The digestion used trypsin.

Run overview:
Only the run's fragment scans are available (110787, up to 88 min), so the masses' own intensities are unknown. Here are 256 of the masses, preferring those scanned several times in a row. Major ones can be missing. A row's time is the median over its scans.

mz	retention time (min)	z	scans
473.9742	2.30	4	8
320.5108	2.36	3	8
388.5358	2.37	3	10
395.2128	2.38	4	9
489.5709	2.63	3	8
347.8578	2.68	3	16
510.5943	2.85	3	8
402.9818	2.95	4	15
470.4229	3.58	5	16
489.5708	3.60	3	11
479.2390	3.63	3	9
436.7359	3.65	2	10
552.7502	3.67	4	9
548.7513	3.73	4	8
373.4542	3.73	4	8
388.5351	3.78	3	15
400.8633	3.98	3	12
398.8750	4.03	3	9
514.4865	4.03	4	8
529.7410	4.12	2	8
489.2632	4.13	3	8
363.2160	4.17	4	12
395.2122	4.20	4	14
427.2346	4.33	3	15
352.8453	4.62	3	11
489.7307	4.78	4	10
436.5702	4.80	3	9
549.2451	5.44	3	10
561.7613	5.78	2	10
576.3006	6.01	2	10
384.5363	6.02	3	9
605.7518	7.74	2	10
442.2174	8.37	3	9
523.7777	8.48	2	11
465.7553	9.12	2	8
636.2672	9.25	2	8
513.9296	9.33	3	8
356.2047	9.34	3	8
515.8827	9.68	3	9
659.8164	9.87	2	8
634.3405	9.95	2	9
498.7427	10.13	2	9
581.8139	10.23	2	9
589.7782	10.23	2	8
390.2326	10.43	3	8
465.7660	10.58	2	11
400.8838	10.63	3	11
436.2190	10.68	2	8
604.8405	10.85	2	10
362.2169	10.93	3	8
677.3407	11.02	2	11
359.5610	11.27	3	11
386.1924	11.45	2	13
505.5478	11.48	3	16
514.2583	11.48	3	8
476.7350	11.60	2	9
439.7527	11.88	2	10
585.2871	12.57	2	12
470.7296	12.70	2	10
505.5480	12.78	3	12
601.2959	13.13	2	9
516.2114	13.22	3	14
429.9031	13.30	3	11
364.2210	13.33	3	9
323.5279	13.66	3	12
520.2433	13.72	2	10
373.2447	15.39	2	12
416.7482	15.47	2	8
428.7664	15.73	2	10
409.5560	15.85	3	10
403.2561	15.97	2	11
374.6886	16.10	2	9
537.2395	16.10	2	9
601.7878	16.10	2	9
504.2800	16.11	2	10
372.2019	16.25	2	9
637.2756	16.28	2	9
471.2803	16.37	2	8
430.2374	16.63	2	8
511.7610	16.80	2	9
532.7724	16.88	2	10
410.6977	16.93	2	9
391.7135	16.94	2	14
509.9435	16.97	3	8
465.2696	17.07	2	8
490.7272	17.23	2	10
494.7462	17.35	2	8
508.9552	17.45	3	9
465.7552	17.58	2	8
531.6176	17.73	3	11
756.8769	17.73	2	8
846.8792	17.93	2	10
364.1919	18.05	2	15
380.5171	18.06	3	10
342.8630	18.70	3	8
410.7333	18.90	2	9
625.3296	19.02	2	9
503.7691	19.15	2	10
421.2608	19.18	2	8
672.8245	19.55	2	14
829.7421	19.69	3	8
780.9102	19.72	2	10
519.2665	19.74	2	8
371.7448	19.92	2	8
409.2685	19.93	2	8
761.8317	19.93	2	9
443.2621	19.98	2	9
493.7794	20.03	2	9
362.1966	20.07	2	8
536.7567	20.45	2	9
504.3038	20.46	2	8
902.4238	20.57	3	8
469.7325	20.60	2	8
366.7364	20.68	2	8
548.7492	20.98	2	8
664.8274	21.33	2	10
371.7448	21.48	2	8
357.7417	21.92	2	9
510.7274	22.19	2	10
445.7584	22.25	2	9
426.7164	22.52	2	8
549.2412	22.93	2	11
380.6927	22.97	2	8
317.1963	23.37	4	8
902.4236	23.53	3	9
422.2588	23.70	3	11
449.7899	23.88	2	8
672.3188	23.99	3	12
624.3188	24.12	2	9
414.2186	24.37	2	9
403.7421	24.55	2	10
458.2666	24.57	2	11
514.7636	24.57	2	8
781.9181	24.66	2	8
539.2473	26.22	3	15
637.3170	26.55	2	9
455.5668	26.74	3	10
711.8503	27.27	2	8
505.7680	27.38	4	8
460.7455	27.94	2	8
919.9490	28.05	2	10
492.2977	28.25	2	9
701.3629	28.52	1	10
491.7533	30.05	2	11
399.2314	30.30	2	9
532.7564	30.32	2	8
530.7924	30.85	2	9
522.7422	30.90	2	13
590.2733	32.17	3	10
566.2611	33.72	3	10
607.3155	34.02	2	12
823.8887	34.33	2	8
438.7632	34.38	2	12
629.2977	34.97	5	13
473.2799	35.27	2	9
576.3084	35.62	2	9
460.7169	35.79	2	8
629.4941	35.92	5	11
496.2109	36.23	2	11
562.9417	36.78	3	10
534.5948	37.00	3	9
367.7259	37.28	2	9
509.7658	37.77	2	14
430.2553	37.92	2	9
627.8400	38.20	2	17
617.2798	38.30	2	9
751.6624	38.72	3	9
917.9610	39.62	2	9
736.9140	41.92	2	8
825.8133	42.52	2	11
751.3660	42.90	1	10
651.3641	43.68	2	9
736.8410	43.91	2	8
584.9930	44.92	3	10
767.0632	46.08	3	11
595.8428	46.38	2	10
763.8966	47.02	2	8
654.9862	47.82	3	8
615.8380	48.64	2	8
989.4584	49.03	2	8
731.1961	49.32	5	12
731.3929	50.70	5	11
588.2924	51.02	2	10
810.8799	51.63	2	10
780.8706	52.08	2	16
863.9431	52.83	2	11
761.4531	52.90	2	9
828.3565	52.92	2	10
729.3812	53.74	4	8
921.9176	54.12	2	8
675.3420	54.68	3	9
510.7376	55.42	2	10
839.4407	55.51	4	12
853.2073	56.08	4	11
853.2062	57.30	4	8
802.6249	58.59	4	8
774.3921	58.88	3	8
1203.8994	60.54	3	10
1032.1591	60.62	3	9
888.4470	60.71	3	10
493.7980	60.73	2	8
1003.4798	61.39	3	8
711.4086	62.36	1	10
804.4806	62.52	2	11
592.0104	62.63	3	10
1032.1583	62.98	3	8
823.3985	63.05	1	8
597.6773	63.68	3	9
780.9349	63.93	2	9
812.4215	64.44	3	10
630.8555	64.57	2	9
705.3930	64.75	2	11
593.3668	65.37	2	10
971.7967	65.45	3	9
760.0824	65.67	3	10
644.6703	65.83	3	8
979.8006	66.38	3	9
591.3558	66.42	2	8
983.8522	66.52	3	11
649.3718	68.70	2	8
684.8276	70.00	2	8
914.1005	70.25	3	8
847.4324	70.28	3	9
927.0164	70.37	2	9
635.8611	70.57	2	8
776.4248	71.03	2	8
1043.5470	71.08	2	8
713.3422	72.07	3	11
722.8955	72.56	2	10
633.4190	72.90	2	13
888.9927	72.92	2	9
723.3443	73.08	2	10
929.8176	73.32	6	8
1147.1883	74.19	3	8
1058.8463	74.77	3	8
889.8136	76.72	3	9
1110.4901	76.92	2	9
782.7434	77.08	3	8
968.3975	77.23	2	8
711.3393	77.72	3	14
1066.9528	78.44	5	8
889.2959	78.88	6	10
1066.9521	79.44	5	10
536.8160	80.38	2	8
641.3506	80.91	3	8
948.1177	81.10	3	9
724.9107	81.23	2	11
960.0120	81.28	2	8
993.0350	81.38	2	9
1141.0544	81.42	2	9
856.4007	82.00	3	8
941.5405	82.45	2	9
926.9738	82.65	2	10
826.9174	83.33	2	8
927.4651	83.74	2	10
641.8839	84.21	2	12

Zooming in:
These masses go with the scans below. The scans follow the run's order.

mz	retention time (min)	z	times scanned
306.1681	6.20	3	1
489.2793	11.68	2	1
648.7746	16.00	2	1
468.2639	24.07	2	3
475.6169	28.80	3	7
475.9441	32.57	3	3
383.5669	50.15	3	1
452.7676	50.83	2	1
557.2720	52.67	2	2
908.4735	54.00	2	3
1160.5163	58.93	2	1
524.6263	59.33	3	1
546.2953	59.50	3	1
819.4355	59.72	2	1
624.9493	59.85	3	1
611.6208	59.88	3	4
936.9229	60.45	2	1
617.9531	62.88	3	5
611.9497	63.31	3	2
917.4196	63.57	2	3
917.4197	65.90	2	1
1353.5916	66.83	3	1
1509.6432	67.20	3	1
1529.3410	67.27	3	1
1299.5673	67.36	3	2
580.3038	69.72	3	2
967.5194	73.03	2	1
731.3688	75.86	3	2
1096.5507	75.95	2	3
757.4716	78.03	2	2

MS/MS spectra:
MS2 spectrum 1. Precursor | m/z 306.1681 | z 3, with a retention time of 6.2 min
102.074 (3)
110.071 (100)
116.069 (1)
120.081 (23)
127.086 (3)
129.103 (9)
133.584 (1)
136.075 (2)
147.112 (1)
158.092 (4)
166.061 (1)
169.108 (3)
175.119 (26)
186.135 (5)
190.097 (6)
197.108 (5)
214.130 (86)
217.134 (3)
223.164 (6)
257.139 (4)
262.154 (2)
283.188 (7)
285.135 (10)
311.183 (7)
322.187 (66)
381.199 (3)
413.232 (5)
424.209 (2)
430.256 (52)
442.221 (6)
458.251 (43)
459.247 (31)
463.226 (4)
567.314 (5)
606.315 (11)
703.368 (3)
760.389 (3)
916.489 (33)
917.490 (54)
What each peak is:
y1 +R 175.119
y2 +F 322.187
y3 +H 459.247
y4 +F 606.315
y5 +P 703.368
y6 +G 760.389
b2 +RG 214.130
b3 +P 311.183
b4 +F 458.251
y1-NH3 158.092
y3-NH3 442.221
a2 186.135
a3 283.188
a4 430.256
prec 916.489
int. FH-CO 257.139
int. FH 285.135
imm. H 110.071
imm. F 120.081
Best hit: RGPFHFR - 99%

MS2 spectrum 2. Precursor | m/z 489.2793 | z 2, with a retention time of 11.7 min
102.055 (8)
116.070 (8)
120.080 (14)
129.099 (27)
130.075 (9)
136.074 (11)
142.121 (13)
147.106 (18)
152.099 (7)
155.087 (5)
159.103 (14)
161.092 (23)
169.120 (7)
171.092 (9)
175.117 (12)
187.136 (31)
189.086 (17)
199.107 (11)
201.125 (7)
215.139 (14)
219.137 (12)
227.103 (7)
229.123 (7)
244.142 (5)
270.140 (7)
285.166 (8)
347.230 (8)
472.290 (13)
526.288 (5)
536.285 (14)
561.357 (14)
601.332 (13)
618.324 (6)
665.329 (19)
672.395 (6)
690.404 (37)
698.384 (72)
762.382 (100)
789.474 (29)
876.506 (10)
What each peak is:
y3 +TVK 347.230
y5 +TL 561.357
y6 +E 690.404
y7 +V 789.474
y8 +S 876.506
b2 +TS 189.086
y6-H2O 672.395
a2 161.092
imm. E 102.055
Best hit: TSVETLTVK - 99%

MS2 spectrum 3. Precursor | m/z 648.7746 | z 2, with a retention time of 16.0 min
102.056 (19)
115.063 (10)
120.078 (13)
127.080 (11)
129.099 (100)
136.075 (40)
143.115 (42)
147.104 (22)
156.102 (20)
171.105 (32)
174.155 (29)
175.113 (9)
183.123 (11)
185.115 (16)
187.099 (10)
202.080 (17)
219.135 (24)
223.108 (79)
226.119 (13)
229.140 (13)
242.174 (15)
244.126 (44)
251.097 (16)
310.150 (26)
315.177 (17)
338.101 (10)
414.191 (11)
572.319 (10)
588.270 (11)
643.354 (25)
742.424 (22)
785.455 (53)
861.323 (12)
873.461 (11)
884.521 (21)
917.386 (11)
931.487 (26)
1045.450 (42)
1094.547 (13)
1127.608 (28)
What each peak is:
y4 588.270
y7 +DDV 917.386
y9 +GA 1045.450
a2 223.108
imm. Y 136.075
Best hit: SYGADDVYDYK isolated at M+1 - 70% or other - 30%

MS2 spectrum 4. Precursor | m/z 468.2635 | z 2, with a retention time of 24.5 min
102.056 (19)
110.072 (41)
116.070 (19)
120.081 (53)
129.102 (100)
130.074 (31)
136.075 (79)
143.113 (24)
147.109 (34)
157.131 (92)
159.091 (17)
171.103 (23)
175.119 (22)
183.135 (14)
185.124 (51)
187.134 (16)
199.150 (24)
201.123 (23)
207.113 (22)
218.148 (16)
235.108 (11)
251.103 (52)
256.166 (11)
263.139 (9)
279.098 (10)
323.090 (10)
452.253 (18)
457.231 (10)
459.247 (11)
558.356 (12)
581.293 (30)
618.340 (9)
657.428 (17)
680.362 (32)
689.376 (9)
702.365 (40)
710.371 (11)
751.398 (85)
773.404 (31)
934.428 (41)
What each peak is:
y2 +AK 218.148
y4 +SF 452.253
y5 +E 581.293
y6 +V 680.362
y7 +A 751.398
b3 +ALA 256.166
y1-H2O 129.102
y2-NH3 201.123
imm. E 102.056
imm. F 120.081
Best hit: ALAVESFAK - 99%

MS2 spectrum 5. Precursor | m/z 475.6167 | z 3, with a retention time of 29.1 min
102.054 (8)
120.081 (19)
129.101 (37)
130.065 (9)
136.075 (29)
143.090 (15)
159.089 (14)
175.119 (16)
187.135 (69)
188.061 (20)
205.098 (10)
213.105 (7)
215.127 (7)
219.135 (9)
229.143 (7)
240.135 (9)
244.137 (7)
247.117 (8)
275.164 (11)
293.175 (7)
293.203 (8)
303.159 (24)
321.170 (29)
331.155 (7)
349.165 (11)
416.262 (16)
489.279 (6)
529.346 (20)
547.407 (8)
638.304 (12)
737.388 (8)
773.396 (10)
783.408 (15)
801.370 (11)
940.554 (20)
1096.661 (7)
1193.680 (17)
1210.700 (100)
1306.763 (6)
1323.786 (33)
What each peak is:
y1 +R 175.119
y3 +QL 416.262
y4 +L 529.346
y8 940.554
y9 +R 1096.661
y10 +N 1210.700
y11 +L 1323.786
b7 783.408
y10-NH3 1193.680
y11-NH3 1306.763
Best hit: TLNRPSNLLQLR - 99%

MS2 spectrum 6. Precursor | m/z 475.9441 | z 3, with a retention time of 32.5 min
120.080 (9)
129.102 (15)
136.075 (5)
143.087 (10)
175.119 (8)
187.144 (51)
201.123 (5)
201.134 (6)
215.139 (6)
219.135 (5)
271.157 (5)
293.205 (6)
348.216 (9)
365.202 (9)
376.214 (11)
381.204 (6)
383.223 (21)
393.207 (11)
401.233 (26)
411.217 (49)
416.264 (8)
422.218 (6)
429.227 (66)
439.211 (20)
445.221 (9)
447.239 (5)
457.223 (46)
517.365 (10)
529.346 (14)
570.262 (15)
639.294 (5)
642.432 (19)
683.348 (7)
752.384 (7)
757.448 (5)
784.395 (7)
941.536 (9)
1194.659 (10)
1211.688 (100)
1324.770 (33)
Against scan 5, this peptide measures about 0.98 Da heavier. The peaks in common include that scan's y1, y3 and y4. Shifted by that mass: scan 5's b7 to 784.395, y8 to 941.536, y10 to 1211.688, y11 to 1324.770.
What each peak is:
y1 +R 175.119
y3 +QL 416.264
y4 +L 529.346
y5 +L 642.432
y8 +PSN(deam) 941.536
y10 +NR 1211.688
y11 +L 1324.770
b2 +TL 215.139
b7 784.395
y10-NH3 1194.659
a2 187.144
Best hit: TLNRPSN(deam)LLQLR - 95%

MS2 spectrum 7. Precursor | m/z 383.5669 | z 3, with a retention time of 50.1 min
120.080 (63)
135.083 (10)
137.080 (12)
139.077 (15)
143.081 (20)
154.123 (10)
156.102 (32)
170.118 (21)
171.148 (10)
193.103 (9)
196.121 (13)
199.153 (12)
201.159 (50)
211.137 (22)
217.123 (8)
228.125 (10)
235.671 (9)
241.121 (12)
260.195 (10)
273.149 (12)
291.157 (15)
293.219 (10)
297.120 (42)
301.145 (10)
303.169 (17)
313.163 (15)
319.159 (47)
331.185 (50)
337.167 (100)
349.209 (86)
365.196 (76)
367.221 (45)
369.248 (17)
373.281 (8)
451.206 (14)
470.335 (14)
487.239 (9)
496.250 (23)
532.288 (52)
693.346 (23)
What each peak is:
y2 +IK 260.195
y3 +L 373.281
y4 +P 470.335
y4 2+ 235.671
b4 532.288
imm. F 120.080
Best hit: RIFDFPLIK - 95%

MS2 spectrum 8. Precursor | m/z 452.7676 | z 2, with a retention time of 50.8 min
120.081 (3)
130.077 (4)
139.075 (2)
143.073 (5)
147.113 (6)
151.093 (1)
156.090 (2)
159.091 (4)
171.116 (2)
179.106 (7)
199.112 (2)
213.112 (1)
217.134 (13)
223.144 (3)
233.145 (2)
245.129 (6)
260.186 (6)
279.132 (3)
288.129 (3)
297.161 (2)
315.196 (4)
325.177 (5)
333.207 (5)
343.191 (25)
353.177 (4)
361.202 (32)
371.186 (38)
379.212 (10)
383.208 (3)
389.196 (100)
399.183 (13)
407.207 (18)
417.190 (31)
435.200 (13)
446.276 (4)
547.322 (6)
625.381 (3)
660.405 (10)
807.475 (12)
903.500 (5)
What each peak is:
y1 +K 147.113
y3 +WL 446.276
y4 +T 547.322
y5 +I 660.405
y6 +F 807.475
b2 +PF 245.129
a2 217.134
imm. F 120.081
imm. W 159.091
Best hit: PFITWLK - 85% or other - 15%

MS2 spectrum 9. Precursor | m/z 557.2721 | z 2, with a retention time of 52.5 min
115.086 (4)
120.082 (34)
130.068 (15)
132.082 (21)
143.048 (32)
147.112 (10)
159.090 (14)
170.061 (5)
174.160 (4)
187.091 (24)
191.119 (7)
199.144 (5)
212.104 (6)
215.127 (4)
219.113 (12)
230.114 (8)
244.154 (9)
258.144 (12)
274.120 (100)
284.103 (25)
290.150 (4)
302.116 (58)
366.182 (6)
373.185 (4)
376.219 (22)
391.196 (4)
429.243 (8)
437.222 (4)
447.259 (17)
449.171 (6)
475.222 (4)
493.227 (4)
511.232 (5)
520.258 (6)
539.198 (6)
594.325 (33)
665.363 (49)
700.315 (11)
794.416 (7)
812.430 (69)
What each peak is:
y1 +K 147.112
y3 +TQ 376.219
y4 +A 447.259
y5 +F 594.325
y6 +A 665.363
y7 +F 812.430
b2 +DW 302.116
y2-NH3 258.144
y4-H2O 429.243
y4-H2O 2+ 215.127
y7-H2O 794.416
b2-H2O 284.103
a2 274.120
int. FA-CO 191.119
int. TQ-H2O 212.104
int. FA 219.113
int. TQ 230.114
int. AFA 290.150
int. FAF 366.182
int. AFAT 391.196
int. FAFA 437.222
imm. F 120.082
imm. W 159.090
Best hit: DWFAFATQK - 99%

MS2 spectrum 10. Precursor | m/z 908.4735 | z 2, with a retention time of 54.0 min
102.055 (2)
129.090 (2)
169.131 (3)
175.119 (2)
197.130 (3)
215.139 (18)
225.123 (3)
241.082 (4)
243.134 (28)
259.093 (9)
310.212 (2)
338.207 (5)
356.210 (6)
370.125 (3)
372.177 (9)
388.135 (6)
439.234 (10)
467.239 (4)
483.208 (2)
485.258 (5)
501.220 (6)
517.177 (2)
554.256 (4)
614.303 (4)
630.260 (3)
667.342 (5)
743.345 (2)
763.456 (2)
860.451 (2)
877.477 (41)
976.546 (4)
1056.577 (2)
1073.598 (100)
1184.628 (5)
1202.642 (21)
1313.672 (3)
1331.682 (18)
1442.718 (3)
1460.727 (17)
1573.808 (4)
What each peak is:
y1 +R 175.119
y3 +TY 439.234
y4 +D 554.256
y5 +L 667.342
y7 +PI 877.477
y8 +V 976.546
y9 +P 1073.598
y10 +E 1202.642
y11 +E 1331.682
y12 +E 1460.727
y13 +I 1573.808
b2 +EI 243.134
b4 +IE 485.258
b5 +E 614.303
b6 +E 743.345
y7-NH3 860.451
y9-NH3 1056.577
y10-H2O 1184.628
y11-H2O 1313.672
y12-H2O 1442.718
b2-H2O 225.123
b3-H2O 338.207
a1 102.055
a2 215.139
int. PV 197.130
int. EE-H2O 241.082
int. EE 259.093
int. VPI 310.212
int. EEE-H2O 370.125
int. IEE 372.177
int. EEE 388.135
int. IEEE 501.220
Best hit: EIIEEEPVPILDTYR - 99%

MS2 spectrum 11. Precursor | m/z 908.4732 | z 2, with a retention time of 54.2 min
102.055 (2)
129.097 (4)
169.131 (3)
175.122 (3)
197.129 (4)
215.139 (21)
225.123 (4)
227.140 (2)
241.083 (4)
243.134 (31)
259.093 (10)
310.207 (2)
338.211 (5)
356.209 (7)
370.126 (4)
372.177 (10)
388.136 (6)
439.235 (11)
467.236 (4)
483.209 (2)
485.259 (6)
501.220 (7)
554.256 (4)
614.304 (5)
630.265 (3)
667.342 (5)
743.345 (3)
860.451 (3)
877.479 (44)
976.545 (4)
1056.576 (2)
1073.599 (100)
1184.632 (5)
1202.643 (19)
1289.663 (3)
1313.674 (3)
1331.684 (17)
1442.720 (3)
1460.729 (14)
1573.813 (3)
The same precursor as scan 10 and at about the same time. Recurring here: that scan's y5, y7, y8, y9, y10, y11, y12 and y13.
What each peak is:
y1 +R 175.122
y3 +TY 439.235
y4 +D 554.256
y5 +L 667.342
y7 +PI 877.479
y8 +V 976.545
y9 +P 1073.599
y10 +E 1202.643
y11 +E 1331.684
y12 +E 1460.729
y13 +I 1573.813
b2 +EI 243.134
b4 +IE 485.259
b5 +E 614.304
b6 +E 743.345
y7-NH3 860.451
y9-NH3 1056.576
y10-H2O 1184.632
y11-H2O 1313.674
y12-H2O 1442.720
b2-H2O 225.123
b3-H2O 338.211
a1 102.055
a2 215.139
int. PV 197.129
int. EE-H2O 241.083
int. EE 259.093
int. EEE-H2O 370.126
int. IEE 372.177
int. EEE 388.136
int. IEEE 501.220
Best hit: EIIEEEPVPILDTYR - 99%

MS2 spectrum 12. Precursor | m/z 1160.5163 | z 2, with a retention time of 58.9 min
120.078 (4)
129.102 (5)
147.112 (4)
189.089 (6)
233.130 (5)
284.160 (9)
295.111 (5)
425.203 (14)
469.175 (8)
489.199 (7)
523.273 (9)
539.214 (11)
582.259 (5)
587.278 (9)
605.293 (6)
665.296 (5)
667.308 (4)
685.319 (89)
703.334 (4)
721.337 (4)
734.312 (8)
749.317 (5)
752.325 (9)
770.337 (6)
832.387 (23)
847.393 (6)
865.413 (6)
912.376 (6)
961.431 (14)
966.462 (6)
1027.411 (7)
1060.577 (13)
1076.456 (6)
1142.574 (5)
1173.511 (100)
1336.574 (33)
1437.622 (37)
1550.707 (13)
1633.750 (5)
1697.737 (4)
What each peak is:
y1 +K 147.112
y3 +YD 425.203
y5 +PY 685.319
y6 +F 832.387
y7 +E 961.431
y8 +D 1076.456
y9 +P 1173.511
y10 +Y 1336.574
y11 +T 1437.622
y12 +I 1550.707
y13 +M(ox) 1697.737
b2 +TS 189.089
b7 770.337
y1-H2O 129.102
y5-H2O 667.308
y13-CH4SO 1633.750
b3-H2O 284.160
b6-H2O 605.293
b7-H2O 752.325
b8-H2O 865.413
b9-H2O 966.462
int. FM(ox) 295.111
int. SSFM(ox) 469.175
int. PDEF 489.199
int. PYYD 539.214
int. PDEFPY 749.317
Best hit: TSLSSFM(ox)ITYPDEFPYYDK - 99%

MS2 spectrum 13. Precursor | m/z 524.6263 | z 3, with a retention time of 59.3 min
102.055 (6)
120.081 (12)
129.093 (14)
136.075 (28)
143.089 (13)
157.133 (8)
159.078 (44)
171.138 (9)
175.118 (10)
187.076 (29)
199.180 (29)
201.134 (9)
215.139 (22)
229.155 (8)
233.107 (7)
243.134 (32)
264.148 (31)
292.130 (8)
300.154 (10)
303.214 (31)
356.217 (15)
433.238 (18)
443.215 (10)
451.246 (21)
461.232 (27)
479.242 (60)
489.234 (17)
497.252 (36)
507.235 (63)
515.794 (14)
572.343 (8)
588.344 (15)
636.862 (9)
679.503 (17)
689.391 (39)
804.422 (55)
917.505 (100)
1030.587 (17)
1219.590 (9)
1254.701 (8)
What each peak is:
y1 +R 175.118
y2 +K 303.214
y5 +GID 588.344
y6 +T 689.391
y7 +D 804.422
y8 +L 917.505
y9 +I 1030.587
y9 2+ 515.794
y10 2+ +L 572.343
y11 2+ +E 636.862
b3 +DAL 300.154
y11-H2O 1254.701
a2 159.078
int. LEL 356.217
imm. E 102.055
Best hit: DALELILDTGIDKR - 99%

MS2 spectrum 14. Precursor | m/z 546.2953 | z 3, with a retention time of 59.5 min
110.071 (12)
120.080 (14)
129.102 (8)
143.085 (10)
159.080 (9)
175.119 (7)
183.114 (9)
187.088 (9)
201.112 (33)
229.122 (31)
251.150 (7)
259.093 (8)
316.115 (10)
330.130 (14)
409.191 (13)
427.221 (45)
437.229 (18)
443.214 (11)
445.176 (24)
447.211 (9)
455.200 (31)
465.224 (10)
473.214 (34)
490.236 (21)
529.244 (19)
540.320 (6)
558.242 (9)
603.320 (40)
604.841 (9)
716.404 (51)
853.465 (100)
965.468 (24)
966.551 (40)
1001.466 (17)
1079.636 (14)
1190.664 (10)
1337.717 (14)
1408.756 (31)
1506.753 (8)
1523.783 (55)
What each peak is:
y1 +R 175.119
y4 +NSN 490.236
y5 +I 603.320
y6 +L 716.404
y7 +H 853.465
y8 +I 966.551
y9 +L 1079.636
y9 2+ 540.320
y10 2+ +E 604.841
y11 +E 1337.717
y12 +A 1408.756
y13 +D 1523.783
b2 +ID 229.122
b5 +AEE 558.242
y4-NH3 473.214
y10-H2O 1190.664
y13-NH3 1506.753
int. IH 251.150
int. EE 259.093
int. DAE 316.115
int. AEE 330.130
int. AEEL 443.214
imm. H 110.071
Best hit: IDAEELIHLINSNR - 99%

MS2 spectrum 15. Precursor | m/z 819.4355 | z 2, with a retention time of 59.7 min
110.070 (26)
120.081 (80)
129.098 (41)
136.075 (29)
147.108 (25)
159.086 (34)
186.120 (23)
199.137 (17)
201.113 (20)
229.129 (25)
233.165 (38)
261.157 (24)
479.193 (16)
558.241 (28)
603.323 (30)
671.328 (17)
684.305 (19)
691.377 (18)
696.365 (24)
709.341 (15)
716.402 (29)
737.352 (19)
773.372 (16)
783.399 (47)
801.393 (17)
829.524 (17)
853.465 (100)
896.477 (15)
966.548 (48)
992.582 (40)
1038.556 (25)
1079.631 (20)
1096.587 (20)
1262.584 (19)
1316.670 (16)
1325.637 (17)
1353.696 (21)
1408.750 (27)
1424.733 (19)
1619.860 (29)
What each peak is:
y5 603.323
y6 +L 716.402
y7 +H 853.465
y8 +I 966.548
y9 +L 1079.631
y12 +AEE 1408.750
b5 558.241
b6 +L 671.328
y12-NH3 2+ 696.365
imm. H 110.070
Best hit: IDAEELIHLINSNR isolated at M+1 - 90%

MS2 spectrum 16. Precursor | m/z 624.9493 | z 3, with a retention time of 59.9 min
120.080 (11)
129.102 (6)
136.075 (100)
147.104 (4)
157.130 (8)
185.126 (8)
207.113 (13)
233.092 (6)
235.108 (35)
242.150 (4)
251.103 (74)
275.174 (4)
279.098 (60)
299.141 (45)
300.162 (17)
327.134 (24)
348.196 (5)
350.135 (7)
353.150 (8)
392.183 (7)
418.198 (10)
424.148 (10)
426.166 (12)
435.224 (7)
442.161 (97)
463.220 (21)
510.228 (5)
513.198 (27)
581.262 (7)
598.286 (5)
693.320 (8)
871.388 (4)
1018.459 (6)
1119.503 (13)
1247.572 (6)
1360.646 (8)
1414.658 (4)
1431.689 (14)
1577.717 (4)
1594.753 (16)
What each peak is:
y7 871.388
y8 +F 1018.459
y9 +T 1119.503
y10 +Q 1247.572
y11 +L 1360.646
y12 +A 1431.689
y13 +Y 1594.753
b2 +DY 279.098
b3 +Y 442.161
b4 +A 513.198
y1-H2O 129.102
y12-NH3 1414.658
y13-NH3 1577.717
b3-H2O 424.148
a2 251.103
int. YA-CO 207.113
int. YA 235.108
int. LQ 242.150
int. YY-CO 299.141
int. YY 327.134
imm. F 120.080
imm. Y 136.075
Best hit: DYYALQTFFNTPNEK plus a sodium ion in place of a proton (+21.982 Da), site not determined - 90%

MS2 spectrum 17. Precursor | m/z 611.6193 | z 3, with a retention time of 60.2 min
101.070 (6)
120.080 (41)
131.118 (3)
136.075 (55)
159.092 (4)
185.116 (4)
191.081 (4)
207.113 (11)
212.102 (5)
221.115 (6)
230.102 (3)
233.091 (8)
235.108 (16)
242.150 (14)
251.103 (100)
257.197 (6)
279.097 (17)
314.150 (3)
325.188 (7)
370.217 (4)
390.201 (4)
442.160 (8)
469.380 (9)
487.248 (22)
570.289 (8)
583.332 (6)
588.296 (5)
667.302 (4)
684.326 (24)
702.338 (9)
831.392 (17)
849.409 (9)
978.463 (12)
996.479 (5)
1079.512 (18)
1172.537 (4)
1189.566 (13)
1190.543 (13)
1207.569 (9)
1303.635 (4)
What each peak is: none
Best hit: no reliable match

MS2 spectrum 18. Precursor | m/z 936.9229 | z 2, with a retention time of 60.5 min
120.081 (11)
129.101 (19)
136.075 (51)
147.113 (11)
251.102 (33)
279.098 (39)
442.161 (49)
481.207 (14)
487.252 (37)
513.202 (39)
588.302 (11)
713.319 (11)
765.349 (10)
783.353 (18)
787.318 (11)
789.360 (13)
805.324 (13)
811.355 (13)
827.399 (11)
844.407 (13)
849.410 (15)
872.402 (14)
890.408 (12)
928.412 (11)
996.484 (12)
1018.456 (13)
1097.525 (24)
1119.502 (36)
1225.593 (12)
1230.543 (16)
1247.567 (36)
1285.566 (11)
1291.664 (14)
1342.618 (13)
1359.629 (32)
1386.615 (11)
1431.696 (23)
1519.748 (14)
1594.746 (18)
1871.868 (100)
Same neutral mass and time as scan 16, whose b2, b3, b4, y8, y9, y10, y12 and y13 recur. So this is probably the same peptide, though this scan can't settle it alone.
What each peak is: none
Best hit: none found

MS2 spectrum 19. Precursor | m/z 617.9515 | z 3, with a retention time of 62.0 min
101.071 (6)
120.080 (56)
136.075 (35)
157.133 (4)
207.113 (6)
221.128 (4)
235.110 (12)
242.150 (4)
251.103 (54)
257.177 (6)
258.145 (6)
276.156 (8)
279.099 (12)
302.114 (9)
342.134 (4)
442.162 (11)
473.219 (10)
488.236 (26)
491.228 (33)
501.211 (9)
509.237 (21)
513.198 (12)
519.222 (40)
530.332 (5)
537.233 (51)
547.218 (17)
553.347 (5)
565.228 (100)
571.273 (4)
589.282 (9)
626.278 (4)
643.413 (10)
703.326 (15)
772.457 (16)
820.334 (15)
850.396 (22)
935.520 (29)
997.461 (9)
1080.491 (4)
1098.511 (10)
Relative to scan 16, the neutral mass is about 20.99 Da lighter. Shared peaks include that scan's b2, b3 and b4. Moved by the same mass: scan 16's y7 to 850.396, y8 to 997.461, y9 to 1098.511.
What each peak is:
y2 +EK 276.156
y4 +PN(deam) 488.236
y5 +T 589.282
y6 +N 703.326
y7 +F 850.396
y8 +F 997.461
y9 +T 1098.511
b2 +DY 279.099
b3 +Y 442.162
b4 +A 513.198
b5 +L 626.278
y2-H2O 258.145
y5-H2O 571.273
y9-H2O 1080.491
a2 251.103
int. YA-CO 207.113
int. YA 235.110
int. LQ 242.150
imm. Q 101.071
imm. F 120.080
imm. Y 136.075
Best hit: DYYALQTFFNTPN(deam)EK - 98%

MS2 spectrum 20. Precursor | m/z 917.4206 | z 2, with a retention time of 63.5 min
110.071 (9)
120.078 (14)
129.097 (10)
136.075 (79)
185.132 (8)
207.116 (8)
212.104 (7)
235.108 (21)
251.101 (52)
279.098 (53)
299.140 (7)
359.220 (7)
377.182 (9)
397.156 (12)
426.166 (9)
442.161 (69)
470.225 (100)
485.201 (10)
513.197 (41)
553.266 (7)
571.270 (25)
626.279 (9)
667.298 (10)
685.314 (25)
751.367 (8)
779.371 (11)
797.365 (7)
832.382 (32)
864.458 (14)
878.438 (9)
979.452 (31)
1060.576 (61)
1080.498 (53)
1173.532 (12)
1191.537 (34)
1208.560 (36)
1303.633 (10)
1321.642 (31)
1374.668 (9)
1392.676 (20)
Against scan 19, the neutral mass is about 18.01 Da lighter. Shared peaks include that scan's b2, b3, b4 and b5. Shifted by that mass: that scan's y4 to 470.225, y5 to 571.270, y6 to 685.314, y7 to 832.382, y8 to 979.452.
What each peak is:
y4 470.225
y5 +T 571.270
y6 +N 685.314
y7 +F 832.382
y8 +F 979.452
y9 +T 1080.498
y10 +Q 1208.560
y11 +L 1321.642
y12 +A 1392.676
b2 +DY 279.098
b3 +Y 442.161
b4 +A 513.197
b5 +L 626.279
y5-H2O 553.266
y6-H2O 667.298
y10-NH3 1191.537
y11-H2O 1303.633
y12-H2O 1374.668
a2 251.101
a4 485.201
int. YA 235.108
int. QTF 377.182
imm. Y 136.075
Best hit: DYYALQTFFNTPN(-nh3)EK - 70% or other - 30%

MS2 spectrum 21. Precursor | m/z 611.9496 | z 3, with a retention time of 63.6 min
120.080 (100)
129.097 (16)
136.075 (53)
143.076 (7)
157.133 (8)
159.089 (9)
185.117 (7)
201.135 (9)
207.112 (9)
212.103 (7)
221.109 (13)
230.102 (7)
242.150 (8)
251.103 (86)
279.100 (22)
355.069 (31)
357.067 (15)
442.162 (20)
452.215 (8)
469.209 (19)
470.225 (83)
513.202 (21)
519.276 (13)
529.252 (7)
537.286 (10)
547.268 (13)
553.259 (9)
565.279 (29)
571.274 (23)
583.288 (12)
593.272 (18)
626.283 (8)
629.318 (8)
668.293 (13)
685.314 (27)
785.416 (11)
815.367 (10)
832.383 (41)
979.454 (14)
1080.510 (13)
Relative to scan 19, this peptide measures about 18.01 Da lighter. Recurring here: that scan's b2, b3, b4 and b5. Shifted by that mass: that scan's y4 to 470.225, y5 to 571.274, y6 to 685.314, y7 to 832.383, y8 to 979.454.
What each peak is:
y4 470.225
y5 +T 571.274
y6 +N 685.314
y7 +F 832.383
y8 +F 979.454
y9 +T 1080.510
b2 +DY 279.100
b3 +Y 442.162
b4 +A 513.202
b5 +L 626.283
y4-H2O 452.215
y5-H2O 553.259
y6-NH3 668.293
y7-NH3 815.367
a2 251.103
int. LQ 242.150
imm. F 120.080
imm. Y 136.075
Best hit: DYYALQTFFNTPN(-nh3)EK - 70% or other - 30%

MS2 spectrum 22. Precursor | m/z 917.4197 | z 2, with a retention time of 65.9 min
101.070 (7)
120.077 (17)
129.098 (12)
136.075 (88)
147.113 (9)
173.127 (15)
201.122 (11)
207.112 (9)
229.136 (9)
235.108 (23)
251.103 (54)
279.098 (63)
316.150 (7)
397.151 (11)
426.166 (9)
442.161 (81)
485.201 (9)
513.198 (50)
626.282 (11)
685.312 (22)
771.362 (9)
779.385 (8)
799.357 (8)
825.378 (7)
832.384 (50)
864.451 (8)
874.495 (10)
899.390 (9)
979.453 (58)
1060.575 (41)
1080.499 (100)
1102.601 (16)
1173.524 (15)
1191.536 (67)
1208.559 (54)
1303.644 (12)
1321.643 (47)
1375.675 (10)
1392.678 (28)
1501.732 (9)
What each peak is:
y1 +K 147.113
y6 685.312
y7 +F 832.384
y8 +F 979.453
y9 +T 1080.499
y10 +Q 1208.559
y11 +L 1321.643
y12 +A 1392.678
b2 +DY 279.098
b3 +Y 442.161
b4 +A 513.198
b5 +L 626.282
y10-NH3 1191.536
a2 251.103
a4 485.201
int. YA-CO 207.112
int. YA 235.108
imm. Q 101.070
imm. Y 136.075
Best hit: DYYALQTFFN(-nh3)TPNEK - 35% or DYYALQTFFNTPN(-nh3)EK - 35% or other - 30%

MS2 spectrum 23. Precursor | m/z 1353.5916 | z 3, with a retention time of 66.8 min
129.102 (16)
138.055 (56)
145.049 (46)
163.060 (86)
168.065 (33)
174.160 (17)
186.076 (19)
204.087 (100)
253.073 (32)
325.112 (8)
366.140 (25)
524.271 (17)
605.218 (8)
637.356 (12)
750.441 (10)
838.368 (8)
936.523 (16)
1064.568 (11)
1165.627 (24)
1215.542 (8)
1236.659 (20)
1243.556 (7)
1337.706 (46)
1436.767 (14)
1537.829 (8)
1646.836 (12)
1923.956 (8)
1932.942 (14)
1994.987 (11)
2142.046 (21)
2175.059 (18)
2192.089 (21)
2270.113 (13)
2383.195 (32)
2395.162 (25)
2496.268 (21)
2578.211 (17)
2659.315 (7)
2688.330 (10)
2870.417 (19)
What each peak is:
y4 524.271
y5 +I 637.356
y6 +L 750.441
y7 +W 936.523
y8 +Q 1064.568
y9 +T 1165.627
y10 +A 1236.659
y11 +T 1337.706
y12 +V 1436.767
y13 +T 1537.829
y1-H2O 129.102
b7-NH3 838.368
HexNAc fragment oxonium 138.055
HexNAc-2H2O oxonium 168.065
HexNAc-H2O oxonium 186.076
HexNAc oxonium 204.087
HexHexNAc oxonium 366.140
Y0 2192.089
Y1 2395.162
Best hit: YVYN(HexNAc6Hex4)DTVTATQWLIDYVK - 90%

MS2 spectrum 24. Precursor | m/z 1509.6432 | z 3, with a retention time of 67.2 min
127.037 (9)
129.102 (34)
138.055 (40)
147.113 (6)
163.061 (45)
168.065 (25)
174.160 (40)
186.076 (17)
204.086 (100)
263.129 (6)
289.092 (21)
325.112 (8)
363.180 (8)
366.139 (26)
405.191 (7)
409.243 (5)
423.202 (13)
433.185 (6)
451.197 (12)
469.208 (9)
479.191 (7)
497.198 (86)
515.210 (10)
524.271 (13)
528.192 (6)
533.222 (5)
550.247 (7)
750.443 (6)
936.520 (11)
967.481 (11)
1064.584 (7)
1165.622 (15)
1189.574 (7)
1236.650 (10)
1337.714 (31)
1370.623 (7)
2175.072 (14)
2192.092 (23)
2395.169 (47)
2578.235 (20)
What each peak is:
y1 +K 147.113
y3 +YV 409.243
y4 +D 524.271
y6 +LI 750.443
y7 +W 936.520
y8 +Q 1064.584
y9 +T 1165.622
y10 +A 1236.650
y11 +T 1337.714
y1-H2O 129.102
HexNAc fragment oxonium 138.055
HexNAc-2H2O oxonium 168.065
HexNAc-H2O oxonium 186.076
HexNAc oxonium 204.086
HexHexNAc oxonium 366.139
Hex2HexNAc oxonium 528.192
Y0 2192.092
Y1 2395.169
Best hit: YVYNDTVTATQWLIDYVK carrying about 2335 Da of N-glycan of unsettled composition - 90%

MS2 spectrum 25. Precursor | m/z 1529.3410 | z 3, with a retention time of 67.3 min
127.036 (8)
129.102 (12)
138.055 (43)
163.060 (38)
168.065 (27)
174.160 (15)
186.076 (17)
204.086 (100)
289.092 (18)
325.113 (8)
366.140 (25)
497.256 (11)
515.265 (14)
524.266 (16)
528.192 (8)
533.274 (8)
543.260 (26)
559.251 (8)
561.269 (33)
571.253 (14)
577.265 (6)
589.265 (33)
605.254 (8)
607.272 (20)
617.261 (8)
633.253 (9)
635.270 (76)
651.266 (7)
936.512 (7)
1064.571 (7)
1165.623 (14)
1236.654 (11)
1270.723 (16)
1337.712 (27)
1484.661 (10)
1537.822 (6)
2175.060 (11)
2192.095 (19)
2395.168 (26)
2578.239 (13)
What each peak is:
y4 524.266
y7 +WLI 936.512
y8 +Q 1064.571
y9 +T 1165.623
y10 +A 1236.654
y11 +T 1337.712
y13 +TV 1537.822
y1-H2O 129.102
HexNAc fragment oxonium 138.055
HexNAc-2H2O oxonium 168.065
HexNAc-H2O oxonium 186.076
HexNAc oxonium 204.086
HexHexNAc oxonium 366.140
Hex2HexNAc oxonium 528.192
Y0 2192.095
Y1 2395.168
Best hit: YVYNDTVTATQWLIDYVK, glycosylated (about 2394 Da of glycan, composition uncertain) - 90%

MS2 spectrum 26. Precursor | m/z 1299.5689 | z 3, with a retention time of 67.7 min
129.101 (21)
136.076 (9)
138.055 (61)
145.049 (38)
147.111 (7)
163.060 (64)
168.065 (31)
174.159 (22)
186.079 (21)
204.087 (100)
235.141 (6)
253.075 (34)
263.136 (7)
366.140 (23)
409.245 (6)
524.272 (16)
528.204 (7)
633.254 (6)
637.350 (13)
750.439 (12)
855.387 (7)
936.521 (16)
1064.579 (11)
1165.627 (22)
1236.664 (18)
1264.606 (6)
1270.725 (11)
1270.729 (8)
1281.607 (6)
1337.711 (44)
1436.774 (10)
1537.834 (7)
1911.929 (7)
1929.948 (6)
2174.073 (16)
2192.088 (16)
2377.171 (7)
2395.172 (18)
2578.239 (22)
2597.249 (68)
What each peak is:
y1 +K 147.111
y3 +YV 409.245
y4 +D 524.272
y5 +I 637.350
y6 +L 750.439
y7 +W 936.521
y8 +Q 1064.579
y9 +T 1165.627
y10 +A 1236.664
y11 +T 1337.711
y12 +V 1436.774
y13 +T 1537.834
y16 +YND 1929.948
b2 +YV 263.136
b7 855.387
y1-H2O 129.101
y16-H2O 1911.929
a2 235.141
HexNAc fragment oxonium 138.055
HexNAc-2H2O oxonium 168.065
HexNAc-H2O oxonium 186.079
HexNAc oxonium 204.087
HexHexNAc oxonium 366.140
Y0 2192.088
Y1 2395.172
imm. Y 136.076
Best hit: YVYN(HexNAc2Hex8)DTVTATQWLIDYVK isolated at M+2 - 90%

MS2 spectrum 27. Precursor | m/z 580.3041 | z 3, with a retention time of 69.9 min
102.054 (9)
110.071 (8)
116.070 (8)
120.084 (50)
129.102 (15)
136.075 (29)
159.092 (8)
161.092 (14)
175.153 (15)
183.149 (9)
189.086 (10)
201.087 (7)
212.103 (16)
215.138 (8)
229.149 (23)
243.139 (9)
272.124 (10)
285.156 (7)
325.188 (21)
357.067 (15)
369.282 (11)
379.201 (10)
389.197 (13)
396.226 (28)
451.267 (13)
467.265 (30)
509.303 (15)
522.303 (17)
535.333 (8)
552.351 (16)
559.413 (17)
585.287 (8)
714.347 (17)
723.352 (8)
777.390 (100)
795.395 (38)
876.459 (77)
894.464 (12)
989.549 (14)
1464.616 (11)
What each peak is: none
Best hit: unknown

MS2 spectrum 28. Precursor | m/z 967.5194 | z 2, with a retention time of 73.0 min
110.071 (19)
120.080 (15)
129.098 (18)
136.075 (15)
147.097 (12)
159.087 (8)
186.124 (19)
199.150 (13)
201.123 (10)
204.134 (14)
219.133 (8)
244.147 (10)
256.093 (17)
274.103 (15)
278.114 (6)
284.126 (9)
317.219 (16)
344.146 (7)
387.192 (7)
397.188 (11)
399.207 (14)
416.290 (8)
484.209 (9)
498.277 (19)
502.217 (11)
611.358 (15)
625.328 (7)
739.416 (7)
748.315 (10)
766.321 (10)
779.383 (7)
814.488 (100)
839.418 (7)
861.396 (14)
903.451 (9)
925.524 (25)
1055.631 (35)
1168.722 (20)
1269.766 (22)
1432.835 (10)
What each peak is:
y2 +GK 204.134
y3 +L 317.219
y4 +V 416.290
y8 814.488
y10 +LQ 1055.631
y11 +I 1168.722
y12 +T 1269.766
y13 +Y 1432.835
b3 +GTD 274.103
b4 +L 387.192
b5 +D 502.217
b7 +YT 766.321
y2-H2O 186.124
y9-NH3 925.524
b3-H2O 256.093
b5-H2O 484.209
b7-H2O 748.315
b8-H2O 861.396
int. DLD 344.146
int. PGML 399.207
int. PGMLV 498.277
int. PGMLVL 611.358
imm. Y 136.075
Best hit: GTDLDYTILQPGMLVLGK - 99%

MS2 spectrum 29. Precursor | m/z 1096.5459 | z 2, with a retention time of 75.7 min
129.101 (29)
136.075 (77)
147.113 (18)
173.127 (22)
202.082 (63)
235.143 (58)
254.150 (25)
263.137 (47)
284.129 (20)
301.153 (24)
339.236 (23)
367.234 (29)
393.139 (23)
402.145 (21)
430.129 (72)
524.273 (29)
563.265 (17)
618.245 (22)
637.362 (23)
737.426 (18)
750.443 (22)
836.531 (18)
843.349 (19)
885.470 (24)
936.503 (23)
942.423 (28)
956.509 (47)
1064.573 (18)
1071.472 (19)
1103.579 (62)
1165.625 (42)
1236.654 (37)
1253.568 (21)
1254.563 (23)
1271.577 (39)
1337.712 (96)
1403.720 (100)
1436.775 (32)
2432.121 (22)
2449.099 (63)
What each peak is:
y1 +K 147.113
y4 +DYV 524.273
y5 +I 637.362
y6 +L 750.443
y7 +W 936.503
y8 +Q 1064.573
y9 +T 1165.625
y10 +A 1236.654
y11 +T 1337.712
y12 +V 1436.775
b2 +YV 263.137
y1-H2O 129.101
a2 235.143
int. ATQ 301.153
int. YND 393.139
imm. Y 136.075
Best hit: YVYNDTVTATQWLIDYVK - 99%

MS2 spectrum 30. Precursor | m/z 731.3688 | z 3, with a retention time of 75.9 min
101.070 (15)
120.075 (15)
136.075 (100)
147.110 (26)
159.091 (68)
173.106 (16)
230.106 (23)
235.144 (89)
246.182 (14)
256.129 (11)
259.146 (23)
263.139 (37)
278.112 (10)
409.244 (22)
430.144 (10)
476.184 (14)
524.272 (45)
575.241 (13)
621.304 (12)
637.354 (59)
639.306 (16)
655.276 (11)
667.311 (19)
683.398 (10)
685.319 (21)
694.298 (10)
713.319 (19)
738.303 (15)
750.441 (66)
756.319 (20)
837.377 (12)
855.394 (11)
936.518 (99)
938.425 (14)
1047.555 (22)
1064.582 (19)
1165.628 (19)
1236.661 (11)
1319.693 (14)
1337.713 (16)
The same neutral mass as scan 29, in a different charge state and at about the same time. The peaks in common include that scan's y4, y5, y6, y7, y8, y9, y10 and y11.
What each peak is:
y1 +K 147.110
y2 +V 246.182
y3 +Y 409.244
y4 +D 524.272
y5 +I 637.354
y6 +L 750.441
y7 +W 936.518
y8 +Q 1064.582
y9 +T 1165.628
y10 +A 1236.661
y11 +T 1337.713
b2 +YV 263.139
b5 +YND 655.276
b6 +T 756.319
b7 +V 855.394
y8-NH3 1047.555
y11-H2O 1319.693
b6-H2O 738.303
b7-H2O 837.377
b8-H2O 938.425
a2 235.144
int. YN 278.112
imm. Q 101.070
imm. Y 136.075
imm. W 159.091
Best hit: YVYNDTVTATQWLIDYVK - 99%

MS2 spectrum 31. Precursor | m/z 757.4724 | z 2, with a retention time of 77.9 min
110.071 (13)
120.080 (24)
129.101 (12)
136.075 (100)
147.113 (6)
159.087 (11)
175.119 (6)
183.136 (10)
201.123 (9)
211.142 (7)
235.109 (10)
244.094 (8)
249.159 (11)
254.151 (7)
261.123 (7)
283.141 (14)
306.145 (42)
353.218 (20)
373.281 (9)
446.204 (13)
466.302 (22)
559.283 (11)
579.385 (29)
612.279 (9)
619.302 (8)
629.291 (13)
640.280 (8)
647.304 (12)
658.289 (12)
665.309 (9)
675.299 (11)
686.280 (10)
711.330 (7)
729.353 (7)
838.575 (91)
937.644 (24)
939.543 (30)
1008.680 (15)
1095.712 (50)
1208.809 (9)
What each peak is:
y1 +K 147.113
y3 +LI 373.281
y8 838.575
y9 +V 937.644
y10 +A 1008.680
y11 +S 1095.712
b3 +AAY 306.145
y1-H2O 129.101
b6-H2O 559.283
int. LS 201.123
int. AY 235.109
int. PIAA 353.218
int. PIAAI 466.302
int. PIAAIL 579.385
imm. Y 136.075
Best hit: AAYLSAVPIAAILIK - 99%

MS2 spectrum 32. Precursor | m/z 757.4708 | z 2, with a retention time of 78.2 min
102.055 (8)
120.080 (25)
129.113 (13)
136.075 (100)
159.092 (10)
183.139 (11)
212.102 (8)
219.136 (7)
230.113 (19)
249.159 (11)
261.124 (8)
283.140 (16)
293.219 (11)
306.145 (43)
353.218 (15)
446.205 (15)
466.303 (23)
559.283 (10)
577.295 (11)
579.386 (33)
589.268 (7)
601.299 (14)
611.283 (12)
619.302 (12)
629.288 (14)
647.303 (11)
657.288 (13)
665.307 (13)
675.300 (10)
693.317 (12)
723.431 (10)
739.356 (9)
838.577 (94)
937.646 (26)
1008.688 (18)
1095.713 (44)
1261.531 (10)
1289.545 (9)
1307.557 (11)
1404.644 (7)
The same precursor as scan 31 and at about the same time. Shared peaks include that scan's b3, y8, y9, y10 and y11.
What each peak is:
y8 838.577
y9 +V 937.646
y10 +A 1008.688
y11 +S 1095.713
b3 +AAY 306.145
b6 +LSA 577.295
b6-H2O 559.283
int. PIAA 353.218
int. PIAAI 466.303
int. PIAAIL 579.386
imm. Y 136.075
Best hit: AAYLSAVPIAAILIK - 90%

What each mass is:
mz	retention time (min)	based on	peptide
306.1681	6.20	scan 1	RGPFHFR
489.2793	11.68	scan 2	TSVETLTVK
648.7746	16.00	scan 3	SYGADDVYDYK isolated at M+1 (uncertain)
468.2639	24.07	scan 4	ALAVESFAK
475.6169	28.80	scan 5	TLNRPSNLLQLR
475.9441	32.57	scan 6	TLNRPSN(deam)LLQLR
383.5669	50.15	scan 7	RIFDFPLIK
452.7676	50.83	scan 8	PFITWLK
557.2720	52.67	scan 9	DWFAFATQK
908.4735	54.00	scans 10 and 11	EIIEEEPVPILDTYR
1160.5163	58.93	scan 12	TSLSSFM(ox)ITYPDEFPYYDK
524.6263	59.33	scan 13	DALELILDTGIDKR
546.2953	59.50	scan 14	IDAEELIHLINSNR
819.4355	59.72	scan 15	IDAEELIHLINSNR isolated at M+1
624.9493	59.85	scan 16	DYYALQTFFNTPNEK plus a sodium ion in place of a proton (+21.982 Da), site not determined
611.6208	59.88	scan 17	unknown
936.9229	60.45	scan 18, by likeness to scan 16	DYYALQTFFNTPNEK with a sodium ion in place of a proton (+21.982 Da) (unlocalised)
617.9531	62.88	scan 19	DYYALQTFFNTPN(deam)EK
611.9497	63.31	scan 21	DYYALQTFFNTPN(-nh3)EK (uncertain)
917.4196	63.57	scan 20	DYYALQTFFNTPN(-nh3)EK (uncertain)
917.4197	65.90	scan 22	DYYALQTFFN(-nh3)TPNEK (only a guess)
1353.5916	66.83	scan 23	YVYN(HexNAc6Hex4)DTVTATQWLIDYVK
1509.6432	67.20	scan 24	YVYNDTVTATQWLIDYVK with an N-glycan of about 2335 Da, composition not settled
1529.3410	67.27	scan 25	YVYNDTVTATQWLIDYVK plus an N-glycan near 2394 Da; its composition is open
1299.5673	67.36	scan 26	YVYN(HexNAc2Hex8)DTVTATQWLIDYVK isolated at M+2
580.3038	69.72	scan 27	unknown
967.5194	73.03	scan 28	GTDLDYTILQPGMLVLGK
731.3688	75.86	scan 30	YVYNDTVTATQWLIDYVK
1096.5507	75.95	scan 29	YVYNDTVTATQWLIDYVK
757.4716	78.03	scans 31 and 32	AAYLSAVPIAAILIK